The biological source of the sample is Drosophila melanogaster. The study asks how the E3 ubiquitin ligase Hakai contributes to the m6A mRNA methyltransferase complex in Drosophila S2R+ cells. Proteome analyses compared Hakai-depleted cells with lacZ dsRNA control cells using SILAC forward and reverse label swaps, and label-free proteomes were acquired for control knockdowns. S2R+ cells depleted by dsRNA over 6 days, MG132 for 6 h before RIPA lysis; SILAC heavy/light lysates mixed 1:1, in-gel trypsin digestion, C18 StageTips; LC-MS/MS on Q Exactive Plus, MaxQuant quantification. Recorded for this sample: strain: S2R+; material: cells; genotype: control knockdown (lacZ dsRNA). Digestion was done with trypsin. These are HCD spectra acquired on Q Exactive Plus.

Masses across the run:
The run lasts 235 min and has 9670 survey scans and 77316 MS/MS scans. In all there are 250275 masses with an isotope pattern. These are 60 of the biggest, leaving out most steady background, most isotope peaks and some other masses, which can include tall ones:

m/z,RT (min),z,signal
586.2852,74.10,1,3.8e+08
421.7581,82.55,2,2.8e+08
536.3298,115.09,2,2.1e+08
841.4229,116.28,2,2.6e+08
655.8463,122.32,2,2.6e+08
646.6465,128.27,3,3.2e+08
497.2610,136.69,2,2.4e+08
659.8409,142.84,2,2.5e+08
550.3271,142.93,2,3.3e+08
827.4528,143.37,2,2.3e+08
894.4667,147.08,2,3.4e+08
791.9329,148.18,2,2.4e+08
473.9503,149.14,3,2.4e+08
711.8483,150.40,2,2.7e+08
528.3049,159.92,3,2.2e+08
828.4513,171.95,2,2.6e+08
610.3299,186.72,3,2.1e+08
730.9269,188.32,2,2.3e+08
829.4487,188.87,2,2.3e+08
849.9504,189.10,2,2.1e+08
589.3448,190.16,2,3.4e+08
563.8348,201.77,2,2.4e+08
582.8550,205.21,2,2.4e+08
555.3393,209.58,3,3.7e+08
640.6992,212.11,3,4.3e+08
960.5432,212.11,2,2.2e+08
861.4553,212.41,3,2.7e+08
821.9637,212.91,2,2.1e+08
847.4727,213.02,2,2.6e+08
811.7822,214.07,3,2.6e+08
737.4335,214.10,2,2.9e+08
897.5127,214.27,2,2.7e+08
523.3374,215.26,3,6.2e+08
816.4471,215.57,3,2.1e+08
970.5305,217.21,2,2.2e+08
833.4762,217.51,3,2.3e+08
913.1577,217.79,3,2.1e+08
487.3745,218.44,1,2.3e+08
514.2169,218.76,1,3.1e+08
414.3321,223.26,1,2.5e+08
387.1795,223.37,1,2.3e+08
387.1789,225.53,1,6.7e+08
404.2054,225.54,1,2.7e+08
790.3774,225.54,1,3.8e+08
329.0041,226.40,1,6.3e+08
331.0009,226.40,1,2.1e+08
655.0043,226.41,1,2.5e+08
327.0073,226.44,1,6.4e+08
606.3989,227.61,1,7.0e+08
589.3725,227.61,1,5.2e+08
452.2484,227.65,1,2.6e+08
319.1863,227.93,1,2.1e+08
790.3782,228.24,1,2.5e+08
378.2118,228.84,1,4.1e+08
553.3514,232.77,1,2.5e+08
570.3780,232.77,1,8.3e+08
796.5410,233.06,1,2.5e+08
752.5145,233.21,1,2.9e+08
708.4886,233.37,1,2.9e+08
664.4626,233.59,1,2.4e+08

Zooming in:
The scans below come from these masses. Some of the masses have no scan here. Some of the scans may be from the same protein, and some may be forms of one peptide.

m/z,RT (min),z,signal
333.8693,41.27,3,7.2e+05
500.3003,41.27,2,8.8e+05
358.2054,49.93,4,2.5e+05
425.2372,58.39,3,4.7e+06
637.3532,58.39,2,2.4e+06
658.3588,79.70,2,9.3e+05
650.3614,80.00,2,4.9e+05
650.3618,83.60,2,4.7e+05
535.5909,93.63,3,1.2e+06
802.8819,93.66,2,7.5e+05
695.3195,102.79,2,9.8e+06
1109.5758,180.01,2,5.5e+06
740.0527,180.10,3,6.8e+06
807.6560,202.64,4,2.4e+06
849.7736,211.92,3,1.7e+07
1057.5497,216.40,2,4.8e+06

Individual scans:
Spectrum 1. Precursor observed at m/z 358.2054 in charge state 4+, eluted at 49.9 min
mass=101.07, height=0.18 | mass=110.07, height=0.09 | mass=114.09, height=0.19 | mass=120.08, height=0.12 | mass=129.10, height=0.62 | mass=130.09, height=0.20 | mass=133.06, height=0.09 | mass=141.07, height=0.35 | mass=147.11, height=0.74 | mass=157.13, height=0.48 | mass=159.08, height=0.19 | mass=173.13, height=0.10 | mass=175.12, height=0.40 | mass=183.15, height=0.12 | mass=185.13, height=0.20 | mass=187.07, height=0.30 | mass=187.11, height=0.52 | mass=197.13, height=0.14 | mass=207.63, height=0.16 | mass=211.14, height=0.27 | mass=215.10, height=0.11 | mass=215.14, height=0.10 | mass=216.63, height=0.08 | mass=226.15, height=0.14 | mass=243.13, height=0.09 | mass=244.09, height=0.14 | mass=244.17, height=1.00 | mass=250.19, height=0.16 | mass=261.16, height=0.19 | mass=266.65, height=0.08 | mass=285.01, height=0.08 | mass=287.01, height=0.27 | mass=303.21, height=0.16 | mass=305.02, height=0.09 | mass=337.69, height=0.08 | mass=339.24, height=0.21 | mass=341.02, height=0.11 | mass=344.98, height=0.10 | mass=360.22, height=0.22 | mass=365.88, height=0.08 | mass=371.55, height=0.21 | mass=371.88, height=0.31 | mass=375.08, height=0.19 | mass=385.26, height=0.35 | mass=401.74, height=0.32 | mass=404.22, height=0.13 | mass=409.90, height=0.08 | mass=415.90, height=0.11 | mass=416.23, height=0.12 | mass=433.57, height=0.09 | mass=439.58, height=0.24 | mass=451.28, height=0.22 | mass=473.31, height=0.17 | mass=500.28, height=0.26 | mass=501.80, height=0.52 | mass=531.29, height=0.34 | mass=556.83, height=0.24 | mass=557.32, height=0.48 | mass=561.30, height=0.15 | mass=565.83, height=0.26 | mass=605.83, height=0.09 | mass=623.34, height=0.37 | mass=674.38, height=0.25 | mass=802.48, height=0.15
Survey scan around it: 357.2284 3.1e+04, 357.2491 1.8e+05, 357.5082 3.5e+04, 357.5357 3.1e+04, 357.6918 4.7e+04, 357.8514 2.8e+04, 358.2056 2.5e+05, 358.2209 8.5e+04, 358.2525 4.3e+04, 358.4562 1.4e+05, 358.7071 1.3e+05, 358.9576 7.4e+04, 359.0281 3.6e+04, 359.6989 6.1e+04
Proposed peptide: LADQTVKIEEKR (0.99)
From: Dynein heavy chain, cytoplasmic (Dhc64C, P37276)
Explained peaks: 101.07 [immonium Q], 157.13 [a2], 175.12 [y1], 185.13 [b2], 207.63 [y3-H2O^2], 216.63 [y3^2], 303.21 [y2], 337.69 [y5^2], 401.74 [y6^2], 415.90 [y10^3], 416.23 [y10^3+i], 439.58 [y11^3], 451.28 [y7^2], 501.80 [y8^2], 556.83 [y9-H2O^2], 557.32 [y9-NH3^2], 561.30 [y4], 565.83 [y9^2], 623.34 [y10^2], 674.38 [y5], 802.48 [y6]

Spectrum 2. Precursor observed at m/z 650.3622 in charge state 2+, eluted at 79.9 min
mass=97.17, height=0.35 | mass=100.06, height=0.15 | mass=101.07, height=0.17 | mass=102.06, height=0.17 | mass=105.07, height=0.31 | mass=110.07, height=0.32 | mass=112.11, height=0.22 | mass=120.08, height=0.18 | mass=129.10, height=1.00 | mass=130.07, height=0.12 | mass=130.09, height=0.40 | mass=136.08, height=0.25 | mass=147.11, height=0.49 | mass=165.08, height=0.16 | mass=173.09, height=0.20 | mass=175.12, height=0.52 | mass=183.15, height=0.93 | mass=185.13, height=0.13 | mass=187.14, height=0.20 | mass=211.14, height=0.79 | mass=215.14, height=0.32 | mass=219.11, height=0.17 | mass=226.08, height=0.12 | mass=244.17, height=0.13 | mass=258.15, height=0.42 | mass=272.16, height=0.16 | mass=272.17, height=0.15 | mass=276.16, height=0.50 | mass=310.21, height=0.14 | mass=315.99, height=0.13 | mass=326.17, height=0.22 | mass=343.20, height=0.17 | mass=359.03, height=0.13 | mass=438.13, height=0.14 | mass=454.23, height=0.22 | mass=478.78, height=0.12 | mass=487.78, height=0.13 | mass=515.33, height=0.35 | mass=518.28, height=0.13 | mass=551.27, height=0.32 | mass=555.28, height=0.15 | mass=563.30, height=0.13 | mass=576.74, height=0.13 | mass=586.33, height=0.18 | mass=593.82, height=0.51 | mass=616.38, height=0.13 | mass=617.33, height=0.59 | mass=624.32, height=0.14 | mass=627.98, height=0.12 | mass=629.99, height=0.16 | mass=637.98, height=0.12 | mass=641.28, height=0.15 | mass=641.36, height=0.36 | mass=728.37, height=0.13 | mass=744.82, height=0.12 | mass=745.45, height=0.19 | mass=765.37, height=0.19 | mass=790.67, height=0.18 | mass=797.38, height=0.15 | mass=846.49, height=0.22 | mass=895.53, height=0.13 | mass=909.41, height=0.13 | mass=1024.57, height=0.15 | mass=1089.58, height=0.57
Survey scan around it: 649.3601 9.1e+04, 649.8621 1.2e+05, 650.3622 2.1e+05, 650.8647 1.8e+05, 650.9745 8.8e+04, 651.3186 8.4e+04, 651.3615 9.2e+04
Proposed peptide: (+26.02)-LADQTVKIEEK (0.45)
From: Dynein heavy chain, cytoplasmic (Dhc64C, P37276), if the peptide is right
Explained peaks: 101.07 [immonium Q], 102.06 [immonium E], 112.11 [a1], 129.10 [y1-H2O], 130.09 [y1-NH3], 147.11 [y1], 183.15 [a2], 211.14 [b2], 258.15 [y2-H2O], 276.16 [y2], 326.17 [b3], 454.23 [b4], 478.78 [y8-H2O^2], 487.78 [y8^2], 518.28 [y4], 555.28 [b5], 641.36 [precursor-H2O^2], 745.45 [y6], 846.49 [y7], 895.53 [b8], 1024.57 [b9], 1089.58 [y9]

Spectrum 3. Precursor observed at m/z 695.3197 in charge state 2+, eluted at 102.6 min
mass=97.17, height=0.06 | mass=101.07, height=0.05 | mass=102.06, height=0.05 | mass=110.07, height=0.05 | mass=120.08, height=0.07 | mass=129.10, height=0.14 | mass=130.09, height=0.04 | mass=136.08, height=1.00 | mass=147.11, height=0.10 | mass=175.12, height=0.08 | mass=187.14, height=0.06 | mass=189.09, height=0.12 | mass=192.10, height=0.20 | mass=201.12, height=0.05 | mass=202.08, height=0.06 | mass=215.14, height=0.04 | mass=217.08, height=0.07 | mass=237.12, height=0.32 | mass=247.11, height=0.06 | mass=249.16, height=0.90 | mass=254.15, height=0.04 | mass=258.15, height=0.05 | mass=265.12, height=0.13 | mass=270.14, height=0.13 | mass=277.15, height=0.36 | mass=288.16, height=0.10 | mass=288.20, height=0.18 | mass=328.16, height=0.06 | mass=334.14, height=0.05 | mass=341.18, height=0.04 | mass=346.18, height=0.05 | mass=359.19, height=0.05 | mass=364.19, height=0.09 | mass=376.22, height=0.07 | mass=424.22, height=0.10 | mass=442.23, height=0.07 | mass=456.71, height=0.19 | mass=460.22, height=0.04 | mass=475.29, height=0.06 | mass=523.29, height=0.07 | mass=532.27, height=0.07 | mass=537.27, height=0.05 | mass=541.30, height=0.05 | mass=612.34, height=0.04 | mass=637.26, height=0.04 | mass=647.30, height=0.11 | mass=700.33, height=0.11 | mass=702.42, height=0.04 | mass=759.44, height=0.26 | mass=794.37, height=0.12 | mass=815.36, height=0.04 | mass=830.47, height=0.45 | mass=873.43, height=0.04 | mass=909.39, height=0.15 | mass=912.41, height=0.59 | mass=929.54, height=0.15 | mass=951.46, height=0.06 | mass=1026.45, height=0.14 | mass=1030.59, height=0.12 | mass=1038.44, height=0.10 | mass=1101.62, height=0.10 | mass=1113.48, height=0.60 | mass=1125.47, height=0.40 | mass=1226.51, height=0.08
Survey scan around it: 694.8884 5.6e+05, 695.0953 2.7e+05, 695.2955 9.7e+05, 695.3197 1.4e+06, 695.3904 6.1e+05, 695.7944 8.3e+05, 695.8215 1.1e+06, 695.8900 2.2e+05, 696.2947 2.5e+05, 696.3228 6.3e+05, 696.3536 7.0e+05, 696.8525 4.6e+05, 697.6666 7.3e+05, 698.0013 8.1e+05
Proposed peptide: YLSNPDYNFEK (0.99)
From: Dynein heavy chain, cytoplasmic (Dhc64C, P37276)
Explained peaks: 102.06 [immonium E], 120.08 [immonium F], 129.10 [y1-H2O], 130.09 [y1-NH3], 136.08 [immonium Y], 147.11 [y1], 201.12 [internal-LS], 202.08 [internal-SN], 249.16 [a2], 258.15 [y2-H2O], 277.15 [b2], 346.18 [b3-H2O], 364.19 [b3], 456.71 [y7^2], 460.22 [b4-H2O], 537.27 [y4], 637.26 [internal-PDYNF], 700.33 [y5], 815.36 [y6], 912.41 [y7], 1026.45 [y8], 1113.48 [y9]
Another precursor seems to contribute: TSVATVAGGAVVGATK (2+, m/z 694.89): 189.09 [b2], 288.16 [b3], 359.19 [b4], 376.22 [y4], 475.29 [y5], 702.42 [y8], 759.44 [y9], 830.47 [y10], 929.54 [y11], 1030.59 [y12], 1101.62 [y13]

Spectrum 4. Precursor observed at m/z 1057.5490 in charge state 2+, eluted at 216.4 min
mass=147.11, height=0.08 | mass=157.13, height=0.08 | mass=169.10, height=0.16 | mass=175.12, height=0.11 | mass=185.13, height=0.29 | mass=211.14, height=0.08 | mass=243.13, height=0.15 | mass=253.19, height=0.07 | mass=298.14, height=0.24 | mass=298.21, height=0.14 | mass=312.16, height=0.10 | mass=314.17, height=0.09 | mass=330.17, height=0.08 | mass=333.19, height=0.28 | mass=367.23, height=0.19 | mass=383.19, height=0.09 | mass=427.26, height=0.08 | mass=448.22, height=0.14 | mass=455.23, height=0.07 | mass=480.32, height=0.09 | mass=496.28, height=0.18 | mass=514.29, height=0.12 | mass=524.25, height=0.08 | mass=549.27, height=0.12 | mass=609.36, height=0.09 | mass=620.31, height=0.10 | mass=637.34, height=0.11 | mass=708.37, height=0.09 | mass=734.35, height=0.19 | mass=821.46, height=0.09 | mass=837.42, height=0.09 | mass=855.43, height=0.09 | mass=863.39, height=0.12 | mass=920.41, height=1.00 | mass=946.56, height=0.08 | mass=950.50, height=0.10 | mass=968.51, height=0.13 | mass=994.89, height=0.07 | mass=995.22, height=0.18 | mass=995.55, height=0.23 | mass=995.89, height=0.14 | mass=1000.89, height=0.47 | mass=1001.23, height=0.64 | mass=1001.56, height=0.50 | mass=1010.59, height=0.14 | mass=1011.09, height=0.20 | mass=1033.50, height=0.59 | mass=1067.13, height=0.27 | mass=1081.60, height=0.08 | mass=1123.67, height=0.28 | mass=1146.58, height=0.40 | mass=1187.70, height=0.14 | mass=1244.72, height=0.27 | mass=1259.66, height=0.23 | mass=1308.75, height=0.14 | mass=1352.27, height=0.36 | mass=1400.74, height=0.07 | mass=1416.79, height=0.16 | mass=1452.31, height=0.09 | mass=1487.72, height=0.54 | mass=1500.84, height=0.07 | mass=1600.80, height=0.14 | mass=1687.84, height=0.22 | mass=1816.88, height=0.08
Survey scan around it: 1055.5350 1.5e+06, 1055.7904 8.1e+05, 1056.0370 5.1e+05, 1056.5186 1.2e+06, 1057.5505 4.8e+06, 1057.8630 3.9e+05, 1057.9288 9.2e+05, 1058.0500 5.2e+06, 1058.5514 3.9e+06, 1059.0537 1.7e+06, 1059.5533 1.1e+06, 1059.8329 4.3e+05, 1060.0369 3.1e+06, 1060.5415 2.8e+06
Proposed peptide: LALESIC(+125.05)LLLGENATDWK (0.99)
From: Dynein heavy chain, cytoplasmic (Dhc64C, P37276)
Explained peaks: 147.11 [y1], 157.13 [a2], 185.13 [b2], 243.13 [internal-LE], 298.21 [b3], 312.16 [internal-LES-H2O], 314.17 [internal-ALE], 330.17 [internal-LES], 333.19 [y2], 427.26 [b4], 448.22 [y3], 455.23 [internal-IC(+125.05)L], 496.28 [b5-H2O], 514.29 [b5], 549.27 [y4], 609.36 [b6-H2O], 620.31 [y5], 734.35 [y6], 837.42 [b7-H2O], 855.43 [b7], 863.39 [y7], 920.41 [y8], 950.50 [b8-H2O], 968.51 [b8], 1033.50 [y9], 1081.60 [b9], 1146.58 [y10], 1259.66 [y11], 1487.72 [y12], 1600.80 [y13], 1687.84 [y14], 1816.88 [y15]

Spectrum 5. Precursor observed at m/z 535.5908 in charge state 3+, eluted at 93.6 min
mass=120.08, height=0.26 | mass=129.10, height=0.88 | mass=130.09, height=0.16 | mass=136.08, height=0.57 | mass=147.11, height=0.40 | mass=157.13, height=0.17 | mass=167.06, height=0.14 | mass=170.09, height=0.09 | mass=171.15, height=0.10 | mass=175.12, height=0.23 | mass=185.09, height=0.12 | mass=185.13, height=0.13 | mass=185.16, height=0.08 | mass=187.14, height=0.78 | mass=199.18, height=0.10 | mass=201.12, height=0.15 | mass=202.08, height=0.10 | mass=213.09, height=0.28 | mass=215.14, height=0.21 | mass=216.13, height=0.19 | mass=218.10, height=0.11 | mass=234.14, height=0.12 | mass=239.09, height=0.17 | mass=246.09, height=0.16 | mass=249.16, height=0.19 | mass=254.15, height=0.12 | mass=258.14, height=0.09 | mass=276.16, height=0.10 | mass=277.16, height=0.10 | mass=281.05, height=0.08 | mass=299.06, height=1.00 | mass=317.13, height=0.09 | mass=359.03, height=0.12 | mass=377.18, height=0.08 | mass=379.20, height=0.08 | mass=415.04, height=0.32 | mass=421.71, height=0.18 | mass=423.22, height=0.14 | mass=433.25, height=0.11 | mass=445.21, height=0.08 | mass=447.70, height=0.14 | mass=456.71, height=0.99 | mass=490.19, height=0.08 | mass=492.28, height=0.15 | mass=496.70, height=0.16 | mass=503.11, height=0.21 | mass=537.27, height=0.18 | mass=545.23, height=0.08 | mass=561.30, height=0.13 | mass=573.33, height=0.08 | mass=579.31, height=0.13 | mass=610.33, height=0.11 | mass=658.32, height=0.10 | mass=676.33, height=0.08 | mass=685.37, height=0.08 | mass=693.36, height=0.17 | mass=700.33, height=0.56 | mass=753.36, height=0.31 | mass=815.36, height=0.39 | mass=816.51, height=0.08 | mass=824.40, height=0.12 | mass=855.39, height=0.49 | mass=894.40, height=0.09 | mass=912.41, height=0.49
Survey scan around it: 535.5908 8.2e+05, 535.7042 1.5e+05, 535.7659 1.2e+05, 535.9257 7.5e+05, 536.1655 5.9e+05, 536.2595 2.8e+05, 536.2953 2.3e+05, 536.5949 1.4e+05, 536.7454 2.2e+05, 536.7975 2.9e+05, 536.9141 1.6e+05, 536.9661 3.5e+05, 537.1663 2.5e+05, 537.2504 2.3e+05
Against scan 3, the neutral mass is about 215.13 Da heavier. Recurring here: scan 3's y1, y4, y5, y6, y7 and y7^2. Shifted by that mass: that scan's b2 to 492.28 (b4 here), b3 to 579.31 (b5 here).
Proposed peptide: SKYLSNPDYNFEK (0.99)
From: Dynein heavy chain, cytoplasmic (Dhc64C, P37276)
Explained peaks: 120.08 [immonium F], 129.10 [y1-H2O], 130.09 [y1-NH3], 136.08 [immonium Y], 147.11 [y1], 216.13 [b2], 258.14 [y2-H2O], 276.16 [y2], 379.20 [b3], 423.22 [y3], 447.70 [y7-H2O^2], 456.71 [y7^2], 490.19 [internal-NPDY], 492.28 [b4], 537.27 [y4], 561.30 [b5-H2O], 579.31 [b5], 676.33 [b6-NH3], 693.36 [b6], 700.33 [y5], 815.36 [y6], 894.40 [y7-H2O], 912.41 [y7]

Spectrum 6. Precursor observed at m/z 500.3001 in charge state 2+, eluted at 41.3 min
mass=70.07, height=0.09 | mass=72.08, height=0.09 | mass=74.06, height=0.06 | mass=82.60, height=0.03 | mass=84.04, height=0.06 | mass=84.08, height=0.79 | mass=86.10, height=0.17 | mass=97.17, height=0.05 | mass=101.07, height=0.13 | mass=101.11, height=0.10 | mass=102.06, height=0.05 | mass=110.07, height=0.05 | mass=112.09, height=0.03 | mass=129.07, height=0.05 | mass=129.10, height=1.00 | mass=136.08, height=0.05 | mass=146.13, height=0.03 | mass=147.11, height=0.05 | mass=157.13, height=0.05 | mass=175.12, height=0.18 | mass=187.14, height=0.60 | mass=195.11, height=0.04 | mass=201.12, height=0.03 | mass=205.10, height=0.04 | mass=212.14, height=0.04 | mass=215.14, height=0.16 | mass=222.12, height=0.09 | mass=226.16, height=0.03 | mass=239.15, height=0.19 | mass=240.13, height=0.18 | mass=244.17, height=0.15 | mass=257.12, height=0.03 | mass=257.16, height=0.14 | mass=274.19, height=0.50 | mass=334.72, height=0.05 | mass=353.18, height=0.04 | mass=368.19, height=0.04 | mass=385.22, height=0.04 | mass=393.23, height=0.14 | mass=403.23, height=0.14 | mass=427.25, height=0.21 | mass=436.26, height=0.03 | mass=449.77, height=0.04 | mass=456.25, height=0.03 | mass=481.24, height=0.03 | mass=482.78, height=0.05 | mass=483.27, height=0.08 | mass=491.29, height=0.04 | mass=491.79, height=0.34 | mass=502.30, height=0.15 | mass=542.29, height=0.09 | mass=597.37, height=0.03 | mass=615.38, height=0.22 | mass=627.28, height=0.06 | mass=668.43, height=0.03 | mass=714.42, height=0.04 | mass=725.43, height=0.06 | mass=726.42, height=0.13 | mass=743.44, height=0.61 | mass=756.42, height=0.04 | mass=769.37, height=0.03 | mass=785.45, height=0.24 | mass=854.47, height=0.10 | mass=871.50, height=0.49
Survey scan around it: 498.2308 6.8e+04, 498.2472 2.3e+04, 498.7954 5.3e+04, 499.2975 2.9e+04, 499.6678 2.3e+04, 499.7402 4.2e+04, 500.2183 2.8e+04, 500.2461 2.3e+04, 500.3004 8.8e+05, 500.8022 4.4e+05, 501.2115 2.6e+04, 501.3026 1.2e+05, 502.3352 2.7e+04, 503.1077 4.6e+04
Proposed peptide: KQQLVEVR (0.99)
From: Dynein heavy chain, cytoplasmic (Dhc64C, P37276)
Explained peaks: 72.08 [immonium V], 84.04 [immonium E-H2O], 84.08 [immonium K-NH3], 86.10 [immonium L/I], 101.07 [immonium Q], 101.11 [a1], 102.06 [immonium E], 112.09 [immonium R-NH3], 175.12 [y1], 239.15 [b2-H2O], 240.13 [b2-NH3], 257.12 [internal-QQ], 257.16 [b2], 274.19 [y2], 368.19 [b3-NH3], 385.22 [b3], 403.23 [y3], 427.25 [y7-H2O^2], 436.26 [y7^2], 491.29 [precursor-H2O^2], 491.79 [precursor-NH3^2], 502.30 [y4], 597.37 [b5], 615.38 [y5], 725.43 [y6-H2O], 726.42 [b6], 743.44 [y6], 854.47 [y7-NH3], 871.50 [y7]

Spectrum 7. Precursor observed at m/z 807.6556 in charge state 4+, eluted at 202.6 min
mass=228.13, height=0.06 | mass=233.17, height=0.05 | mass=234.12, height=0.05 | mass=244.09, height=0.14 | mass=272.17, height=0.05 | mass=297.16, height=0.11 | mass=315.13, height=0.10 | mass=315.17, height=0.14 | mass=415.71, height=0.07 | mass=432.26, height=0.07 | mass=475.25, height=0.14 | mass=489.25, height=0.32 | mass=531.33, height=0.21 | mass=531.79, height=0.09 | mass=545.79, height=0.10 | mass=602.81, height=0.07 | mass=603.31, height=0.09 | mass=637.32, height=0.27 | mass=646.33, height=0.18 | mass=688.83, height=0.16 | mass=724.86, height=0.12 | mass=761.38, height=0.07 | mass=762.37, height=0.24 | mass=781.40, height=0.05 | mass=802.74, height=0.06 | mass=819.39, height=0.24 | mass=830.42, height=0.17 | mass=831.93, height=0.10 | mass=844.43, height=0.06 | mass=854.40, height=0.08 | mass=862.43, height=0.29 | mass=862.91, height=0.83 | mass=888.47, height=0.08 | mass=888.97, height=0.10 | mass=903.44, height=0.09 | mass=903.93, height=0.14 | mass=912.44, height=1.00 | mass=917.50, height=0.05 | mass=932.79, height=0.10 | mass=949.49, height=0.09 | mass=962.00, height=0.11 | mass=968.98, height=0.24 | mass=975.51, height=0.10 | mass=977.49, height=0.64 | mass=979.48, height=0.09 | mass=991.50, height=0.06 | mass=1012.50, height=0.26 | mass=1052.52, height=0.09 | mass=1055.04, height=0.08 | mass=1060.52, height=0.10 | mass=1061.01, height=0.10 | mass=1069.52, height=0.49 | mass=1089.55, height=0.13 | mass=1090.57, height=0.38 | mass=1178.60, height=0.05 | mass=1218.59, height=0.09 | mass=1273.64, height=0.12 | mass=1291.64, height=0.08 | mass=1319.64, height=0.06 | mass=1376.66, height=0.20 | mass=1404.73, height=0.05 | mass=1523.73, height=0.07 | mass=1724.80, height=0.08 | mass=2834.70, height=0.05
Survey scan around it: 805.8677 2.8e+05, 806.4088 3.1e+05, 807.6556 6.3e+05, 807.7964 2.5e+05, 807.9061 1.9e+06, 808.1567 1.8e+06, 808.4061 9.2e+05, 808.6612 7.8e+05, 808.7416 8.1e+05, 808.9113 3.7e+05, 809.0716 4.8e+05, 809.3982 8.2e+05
Proposed peptide: AVIM(+15.99)RENFINSIVSNFGTENITDDVREK (0.99)
From: Dynein heavy chain, cytoplasmic (Dhc64C, P37276)
Explained peaks: 228.13 [internal-IN], 244.09 [internal-EN], 315.17 [y5-NH3^2], 415.71 [b7^2], 432.26 [y3], 489.25 [b8^2], 531.33 [y4], 545.79 [b9^2], 602.81 [b10^2], 603.31 [b10^2+i], 637.32 [b11-H2O^2], 646.33 [b11^2], 688.83 [y12^2], 761.38 [y6], 762.37 [y13^2], 819.39 [y14^2], 830.42 [b7], 862.43 [y7], 862.91 [y15^2], 903.44 [y16-H2O^2], 903.93 [y16-NH3^2], 912.44 [y16^2], 949.49 [a8], 968.98 [y17^2], 975.51 [y8], 977.49 [b8], 1012.50 [y18^2], 1060.52 [y19-H2O^2], 1069.52 [y19^2], 1089.55 [y9], 1090.57 [b9], 1218.59 [y10], 1273.64 [b11-H2O], 1291.64 [b11], 1319.64 [y11], 1376.66 [y12], 1404.73 [b12], 1523.73 [y13], 1724.80 [y15]

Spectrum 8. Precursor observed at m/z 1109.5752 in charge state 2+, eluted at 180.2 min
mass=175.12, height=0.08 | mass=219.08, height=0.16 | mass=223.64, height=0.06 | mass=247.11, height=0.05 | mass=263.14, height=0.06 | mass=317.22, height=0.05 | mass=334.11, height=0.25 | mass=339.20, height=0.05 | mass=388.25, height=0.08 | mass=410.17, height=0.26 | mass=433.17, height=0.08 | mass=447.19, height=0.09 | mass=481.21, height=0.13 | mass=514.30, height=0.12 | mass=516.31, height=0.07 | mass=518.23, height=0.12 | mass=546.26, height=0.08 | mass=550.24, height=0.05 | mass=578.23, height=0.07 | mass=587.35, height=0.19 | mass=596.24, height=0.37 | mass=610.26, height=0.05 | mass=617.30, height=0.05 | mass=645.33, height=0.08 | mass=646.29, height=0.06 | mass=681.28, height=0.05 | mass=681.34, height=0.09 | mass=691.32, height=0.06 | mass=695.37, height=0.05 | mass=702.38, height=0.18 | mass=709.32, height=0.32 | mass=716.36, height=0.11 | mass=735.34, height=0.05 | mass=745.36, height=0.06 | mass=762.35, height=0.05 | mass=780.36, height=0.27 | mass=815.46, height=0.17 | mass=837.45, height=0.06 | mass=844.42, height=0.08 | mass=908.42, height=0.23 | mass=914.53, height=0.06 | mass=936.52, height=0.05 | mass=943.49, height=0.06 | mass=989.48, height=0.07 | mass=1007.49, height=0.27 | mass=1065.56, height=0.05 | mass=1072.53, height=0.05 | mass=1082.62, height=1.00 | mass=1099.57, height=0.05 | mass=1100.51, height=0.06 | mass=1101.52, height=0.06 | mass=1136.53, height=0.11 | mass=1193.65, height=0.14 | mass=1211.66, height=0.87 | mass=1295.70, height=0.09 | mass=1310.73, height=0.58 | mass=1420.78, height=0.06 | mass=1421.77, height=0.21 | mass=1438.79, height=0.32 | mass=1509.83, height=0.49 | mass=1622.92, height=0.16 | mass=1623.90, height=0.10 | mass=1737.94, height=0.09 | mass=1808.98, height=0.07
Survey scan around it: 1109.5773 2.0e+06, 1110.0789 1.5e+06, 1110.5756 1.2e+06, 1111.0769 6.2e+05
Proposed peptide: YVM(+15.99)ADLAQVEPAVIDAQAAVK (0.99)
From: Dynein heavy chain, cytoplasmic (Dhc64C, P37276)
Explained peaks: 219.08 [internal-M(+15.99)A], 247.11 [internal-VM(+15.99)], 263.14 [b2], 317.22 [y3], 334.11 [internal-M(+15.99)AD], 388.25 [y4], 410.17 [b3], 433.17 [internal-VM(+15.99)AD], 447.19 [internal-M(+15.99)ADL], 481.21 [b4], 516.31 [y5], 578.23 [b5-H2O], 587.35 [y6], 596.24 [b5], 645.33 [b6-CH4SO], 691.32 [b6-H2O], 702.38 [y7], 709.32 [b6], 716.36 [b7-CH4SO], 762.35 [b7-H2O], 780.36 [b7], 815.46 [y8], 844.42 [b8-CH4SO], 908.42 [b8], 914.53 [y9], 943.49 [b9-CH4SO], 989.48 [b9-H2O], 1007.49 [b9], 1072.53 [b10-CH4SO], 1082.62 [y11], 1136.53 [b10], 1193.65 [y12-H2O], 1211.66 [y12], 1310.73 [y13], 1420.78 [y14-H2O], 1421.77 [y14-NH3], 1438.79 [y14], 1509.83 [y15], 1622.92 [y16], 1737.94 [y17], 1808.98 [y18]

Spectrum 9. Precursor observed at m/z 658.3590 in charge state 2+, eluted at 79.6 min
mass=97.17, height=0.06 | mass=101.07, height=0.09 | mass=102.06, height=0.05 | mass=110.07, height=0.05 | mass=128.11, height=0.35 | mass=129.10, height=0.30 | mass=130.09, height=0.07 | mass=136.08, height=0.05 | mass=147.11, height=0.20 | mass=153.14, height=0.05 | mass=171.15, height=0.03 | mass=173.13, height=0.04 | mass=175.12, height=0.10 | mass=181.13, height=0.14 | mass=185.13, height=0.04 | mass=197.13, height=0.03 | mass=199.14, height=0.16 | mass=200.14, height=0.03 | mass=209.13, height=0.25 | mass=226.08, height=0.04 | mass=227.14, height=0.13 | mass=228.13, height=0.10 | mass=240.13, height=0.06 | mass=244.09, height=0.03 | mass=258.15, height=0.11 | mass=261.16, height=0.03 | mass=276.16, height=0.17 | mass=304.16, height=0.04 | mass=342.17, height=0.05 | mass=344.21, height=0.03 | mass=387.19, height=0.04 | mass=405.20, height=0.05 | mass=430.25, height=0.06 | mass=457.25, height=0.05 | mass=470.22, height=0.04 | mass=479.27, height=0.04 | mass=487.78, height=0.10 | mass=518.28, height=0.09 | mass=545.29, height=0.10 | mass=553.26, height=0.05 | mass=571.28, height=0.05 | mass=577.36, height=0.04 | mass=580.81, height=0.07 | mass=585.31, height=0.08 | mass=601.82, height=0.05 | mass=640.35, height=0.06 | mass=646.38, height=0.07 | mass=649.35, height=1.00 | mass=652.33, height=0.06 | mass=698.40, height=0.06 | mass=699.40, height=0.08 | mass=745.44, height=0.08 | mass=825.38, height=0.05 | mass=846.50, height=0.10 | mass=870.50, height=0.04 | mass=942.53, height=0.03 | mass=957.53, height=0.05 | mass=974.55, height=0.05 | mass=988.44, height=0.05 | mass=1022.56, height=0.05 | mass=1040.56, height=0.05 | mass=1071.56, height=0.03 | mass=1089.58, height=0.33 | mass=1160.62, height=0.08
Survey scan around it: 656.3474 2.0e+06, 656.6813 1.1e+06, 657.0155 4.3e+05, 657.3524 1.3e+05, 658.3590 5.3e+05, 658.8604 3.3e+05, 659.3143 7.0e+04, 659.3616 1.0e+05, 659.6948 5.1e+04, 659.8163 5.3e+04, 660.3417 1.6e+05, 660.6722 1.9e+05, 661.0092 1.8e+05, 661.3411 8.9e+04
Proposed peptide: (+42.01)-LADQTVKIEEK (0.85)
From: Dynein heavy chain, cytoplasmic (Dhc64C, P37276)
Explained peaks: 101.07 [immonium Q], 102.06 [immonium E], 128.11 [a1], 129.10 [y1-H2O], 130.09 [y1-NH3], 147.11 [y1], 199.14 [a2], 209.13 [b2-H2O], 227.14 [b2], 244.09 [internal-DQ], 258.15 [y2-H2O], 276.16 [y2], 342.17 [b3], 387.19 [y3-H2O], 405.20 [y3], 470.22 [b4], 479.27 [y8-NH3^2], 487.78 [y8^2], 518.28 [y4], 545.29 [y9^2], 553.26 [b5-H2O], 571.28 [b5], 580.81 [y10^2], 646.38 [y5], 649.35 [precursor-H2O^2], 652.33 [b6-H2O], 745.44 [y6], 846.50 [y7], 957.53 [y8-NH3], 974.55 [y8], 1022.56 [b9-H2O], 1040.56 [b9], 1071.56 [y9-H2O], 1089.58 [y9], 1160.62 [y10]

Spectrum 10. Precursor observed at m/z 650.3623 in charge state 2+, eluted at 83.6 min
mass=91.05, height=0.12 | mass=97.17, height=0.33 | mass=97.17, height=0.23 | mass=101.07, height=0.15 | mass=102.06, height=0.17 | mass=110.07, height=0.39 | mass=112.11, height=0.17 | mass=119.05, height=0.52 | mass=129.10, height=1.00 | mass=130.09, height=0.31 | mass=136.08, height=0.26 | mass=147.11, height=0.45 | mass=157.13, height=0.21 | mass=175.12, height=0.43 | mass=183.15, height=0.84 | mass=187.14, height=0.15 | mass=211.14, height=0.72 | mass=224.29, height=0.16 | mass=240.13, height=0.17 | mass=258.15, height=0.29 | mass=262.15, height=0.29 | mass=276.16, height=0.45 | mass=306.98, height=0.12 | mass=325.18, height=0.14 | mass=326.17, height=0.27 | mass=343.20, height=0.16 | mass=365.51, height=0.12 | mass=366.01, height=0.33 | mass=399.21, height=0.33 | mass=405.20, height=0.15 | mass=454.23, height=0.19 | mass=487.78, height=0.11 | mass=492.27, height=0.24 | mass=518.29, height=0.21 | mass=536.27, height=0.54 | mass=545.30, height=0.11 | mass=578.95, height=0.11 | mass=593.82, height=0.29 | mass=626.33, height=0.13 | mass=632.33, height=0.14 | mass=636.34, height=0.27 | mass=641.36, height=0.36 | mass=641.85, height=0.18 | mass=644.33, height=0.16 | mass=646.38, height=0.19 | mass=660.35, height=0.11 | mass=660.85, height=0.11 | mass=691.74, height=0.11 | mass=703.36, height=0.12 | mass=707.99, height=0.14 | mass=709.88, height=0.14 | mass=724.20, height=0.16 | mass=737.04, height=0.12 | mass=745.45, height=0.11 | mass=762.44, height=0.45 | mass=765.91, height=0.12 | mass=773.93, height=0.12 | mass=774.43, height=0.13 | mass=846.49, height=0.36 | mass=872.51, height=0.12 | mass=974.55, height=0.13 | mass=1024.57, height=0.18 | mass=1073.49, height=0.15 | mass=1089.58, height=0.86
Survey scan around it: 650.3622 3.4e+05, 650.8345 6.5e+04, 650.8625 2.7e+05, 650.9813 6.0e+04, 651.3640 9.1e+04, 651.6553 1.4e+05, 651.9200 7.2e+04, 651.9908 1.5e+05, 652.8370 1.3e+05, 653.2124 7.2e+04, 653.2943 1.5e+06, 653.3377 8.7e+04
Compared with scan 9, this peptide measures about 15.99 Da lighter. The peaks in common include that scan's y4, y5, y6, y7, y8, y8^2, y9 and y9^2. Shifted by that mass: that scan's b2 to 211.14, b3 to 326.17, b4 to 454.23, b9 to 1024.57.
Proposed peptide: (+26.02)-LADQTVKIEEK (0.60)
From: Dynein heavy chain, cytoplasmic (Dhc64C, P37276), if the peptide is right
Explained peaks: 101.07 [immonium Q], 102.06 [immonium E], 112.11 [a1], 129.10 [y1-H2O], 130.09 [y1-NH3], 147.11 [y1], 183.15 [a2], 211.14 [b2], 258.15 [y2-H2O], 276.16 [y2], 326.17 [b3], 405.20 [y3], 454.23 [b4], 487.78 [y8^2], 518.29 [y4], 545.30 [y9^2], 636.34 [b6-H2O], 641.36 [precursor-H2O^2], 641.85 [precursor-NH3^2], 646.38 [y5], 745.45 [y6], 846.49 [y7], 974.55 [y8], 1024.57 [b9], 1089.58 [y9]

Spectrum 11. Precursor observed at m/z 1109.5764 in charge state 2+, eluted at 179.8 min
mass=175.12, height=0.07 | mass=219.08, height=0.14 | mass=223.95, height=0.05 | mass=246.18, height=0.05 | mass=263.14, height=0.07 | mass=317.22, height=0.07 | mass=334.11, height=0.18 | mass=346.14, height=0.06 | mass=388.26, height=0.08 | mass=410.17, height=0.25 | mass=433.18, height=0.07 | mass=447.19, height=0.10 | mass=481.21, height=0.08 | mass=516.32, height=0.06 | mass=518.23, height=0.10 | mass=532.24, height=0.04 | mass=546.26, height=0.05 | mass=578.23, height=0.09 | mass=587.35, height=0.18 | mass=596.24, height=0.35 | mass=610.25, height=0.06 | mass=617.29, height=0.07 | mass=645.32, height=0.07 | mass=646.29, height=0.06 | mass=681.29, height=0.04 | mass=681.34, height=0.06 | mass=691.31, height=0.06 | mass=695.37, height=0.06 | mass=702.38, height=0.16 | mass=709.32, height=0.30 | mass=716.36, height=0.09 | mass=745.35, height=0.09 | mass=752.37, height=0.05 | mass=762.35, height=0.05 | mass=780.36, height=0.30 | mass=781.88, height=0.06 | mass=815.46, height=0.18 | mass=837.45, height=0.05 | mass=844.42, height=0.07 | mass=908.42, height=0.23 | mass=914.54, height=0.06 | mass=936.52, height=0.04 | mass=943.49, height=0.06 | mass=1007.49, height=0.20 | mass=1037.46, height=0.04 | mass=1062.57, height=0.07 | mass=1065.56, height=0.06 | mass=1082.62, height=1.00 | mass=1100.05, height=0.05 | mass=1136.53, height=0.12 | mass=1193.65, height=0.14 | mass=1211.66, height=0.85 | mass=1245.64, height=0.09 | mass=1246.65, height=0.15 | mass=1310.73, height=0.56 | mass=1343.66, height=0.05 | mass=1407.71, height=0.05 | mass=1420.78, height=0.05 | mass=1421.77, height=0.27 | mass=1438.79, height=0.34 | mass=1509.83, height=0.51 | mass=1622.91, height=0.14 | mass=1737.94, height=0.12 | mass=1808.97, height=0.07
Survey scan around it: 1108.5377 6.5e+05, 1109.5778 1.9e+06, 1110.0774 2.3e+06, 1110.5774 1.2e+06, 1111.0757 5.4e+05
The same precursor as scan 8 and at about the same time. Recurring here: that scan's y11, y12, y13, y14, y15, y16, y17 and y18.
Proposed peptide: YVM(+15.99)ADLAQVEPAVIDAQAAVK (0.99)
From: Dynein heavy chain, cytoplasmic (Dhc64C, P37276)
Explained peaks: 219.08 [internal-M(+15.99)A], 246.18 [y2], 263.14 [b2], 317.22 [y3], 334.11 [internal-M(+15.99)AD], 388.26 [y4], 410.17 [b3], 433.18 [internal-VM(+15.99)AD], 447.19 [internal-M(+15.99)ADL], 481.21 [b4], 516.32 [y5], 532.24 [b5-CH4SO], 578.23 [b5-H2O], 587.35 [y6], 596.24 [b5], 645.32 [b6-CH4SO], 691.31 [b6-H2O], 702.38 [y7], 709.32 [b6], 716.36 [b7-CH4SO], 752.37 [a7], 762.35 [b7-H2O], 780.36 [b7], 815.46 [y8], 844.42 [b8-CH4SO], 908.42 [b8], 914.54 [y9], 943.49 [b9-CH4SO], 1007.49 [b9], 1082.62 [y11], 1136.53 [b10], 1193.65 [y12-H2O], 1211.66 [y12], 1310.73 [y13], 1420.78 [y14-H2O], 1421.77 [y14-NH3], 1438.79 [y14], 1509.83 [y15], 1622.91 [y16], 1737.94 [y17], 1808.97 [y18]

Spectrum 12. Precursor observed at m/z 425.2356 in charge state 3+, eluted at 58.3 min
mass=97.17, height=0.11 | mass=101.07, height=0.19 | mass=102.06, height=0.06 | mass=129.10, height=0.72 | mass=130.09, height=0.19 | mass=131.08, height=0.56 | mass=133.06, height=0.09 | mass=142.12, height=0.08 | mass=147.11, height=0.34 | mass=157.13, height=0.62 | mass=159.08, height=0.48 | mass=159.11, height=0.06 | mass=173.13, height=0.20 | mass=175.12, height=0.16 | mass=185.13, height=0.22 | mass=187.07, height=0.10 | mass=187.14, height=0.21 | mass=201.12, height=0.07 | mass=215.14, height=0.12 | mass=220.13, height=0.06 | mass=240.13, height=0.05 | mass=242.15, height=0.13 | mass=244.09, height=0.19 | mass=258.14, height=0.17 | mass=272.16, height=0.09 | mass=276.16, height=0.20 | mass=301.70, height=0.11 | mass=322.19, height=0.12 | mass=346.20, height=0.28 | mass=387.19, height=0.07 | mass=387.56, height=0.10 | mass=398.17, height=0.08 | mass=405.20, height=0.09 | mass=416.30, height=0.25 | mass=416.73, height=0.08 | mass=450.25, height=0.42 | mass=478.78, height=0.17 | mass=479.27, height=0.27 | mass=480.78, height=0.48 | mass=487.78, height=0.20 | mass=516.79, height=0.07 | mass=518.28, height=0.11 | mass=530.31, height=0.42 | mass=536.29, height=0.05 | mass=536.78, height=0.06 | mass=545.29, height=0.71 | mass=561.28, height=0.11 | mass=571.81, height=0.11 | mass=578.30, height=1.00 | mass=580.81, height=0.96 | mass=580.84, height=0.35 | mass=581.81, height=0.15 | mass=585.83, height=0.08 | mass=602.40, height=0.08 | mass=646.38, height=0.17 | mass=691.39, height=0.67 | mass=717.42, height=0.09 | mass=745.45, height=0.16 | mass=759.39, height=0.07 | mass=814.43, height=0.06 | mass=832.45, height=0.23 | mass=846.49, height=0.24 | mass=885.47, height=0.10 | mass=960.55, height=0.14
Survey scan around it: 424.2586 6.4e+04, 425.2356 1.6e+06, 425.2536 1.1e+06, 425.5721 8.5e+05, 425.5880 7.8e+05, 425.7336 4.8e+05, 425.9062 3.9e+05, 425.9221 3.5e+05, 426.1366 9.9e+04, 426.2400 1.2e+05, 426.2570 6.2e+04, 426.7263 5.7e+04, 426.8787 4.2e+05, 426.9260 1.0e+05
Compared with scan 9, this peptide measures about 42.02 Da lighter. Shared peaks include scan 9's y3, y4, y5, y6, y7, y8^2, y9^2 and y10^2.
Proposed peptide: LADQTVKIEEK (0.90)
From: Dynein heavy chain, cytoplasmic (Dhc64C, P37276)
Explained peaks: 101.07 [immonium Q], 102.06 [immonium E], 129.10 [y1-H2O], 130.09 [y1-NH3], 147.11 [y1], 157.13 [a2], 185.13 [b2], 258.14 [y2-H2O], 272.16 [a3], 276.16 [y2], 387.19 [y3-H2O], 405.20 [y3], 478.78 [y8-H2O^2], 479.27 [y8-NH3^2], 487.78 [y8^2], 518.28 [y4], 536.29 [y9-H2O^2], 536.78 [y9-NH3^2], 545.29 [y9^2], 571.81 [y10-H2O^2], 580.81 [y10^2], 646.38 [y5], 745.45 [y6], 846.49 [y7]

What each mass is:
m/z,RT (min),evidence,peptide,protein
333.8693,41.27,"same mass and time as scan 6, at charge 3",KQQLVEVR,Dhc64C
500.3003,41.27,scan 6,KQQLVEVR,Dhc64C
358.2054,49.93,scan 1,LADQTVKIEEKR,Dhc64C
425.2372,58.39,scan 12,LADQTVKIEEK,Dhc64C
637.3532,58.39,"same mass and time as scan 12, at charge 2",LADQTVKIEEK,Dhc64C
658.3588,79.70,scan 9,(+42.01)-LADQTVKIEEK,Dhc64C
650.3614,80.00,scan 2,(+26.02)-LADQTVKIEEK (only a guess),"Dhc64C, if the peptide is right"
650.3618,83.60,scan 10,(+26.02)-LADQTVKIEEK (uncertain),"Dhc64C, if the peptide is right"
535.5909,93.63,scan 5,SKYLSNPDYNFEK,Dhc64C
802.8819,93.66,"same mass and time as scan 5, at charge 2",SKYLSNPDYNFEK,Dhc64C
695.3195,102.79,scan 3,YLSNPDYNFEK,Dhc64C
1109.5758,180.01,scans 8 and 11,YVM(+15.99)ADLAQVEPAVIDAQAAVK,Dhc64C
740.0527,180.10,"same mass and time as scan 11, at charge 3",YVM(+15.99)ADLAQVEPAVIDAQAAVK,Dhc64C
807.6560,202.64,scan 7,AVIM(+15.99)RENFINSIVSNFGTENITDDVREK,Dhc64C
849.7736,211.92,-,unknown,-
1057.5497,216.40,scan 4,LALESIC(+125.05)LLLGENATDWK,Dhc64C

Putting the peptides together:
- Scans 1, 3, 4, 5, 6, 7, 8, 9, 11 and 12: 8 peptides of Dynein heavy chain, cytoplasmic (Dhc64C, P37276). These scans cover residues 3249-3260, 3262-3282, 3286-3293, 3304-3321, 3325-3352 and 3355-3367 of its 4639 residues. Scans 2 and 10 may belong here too.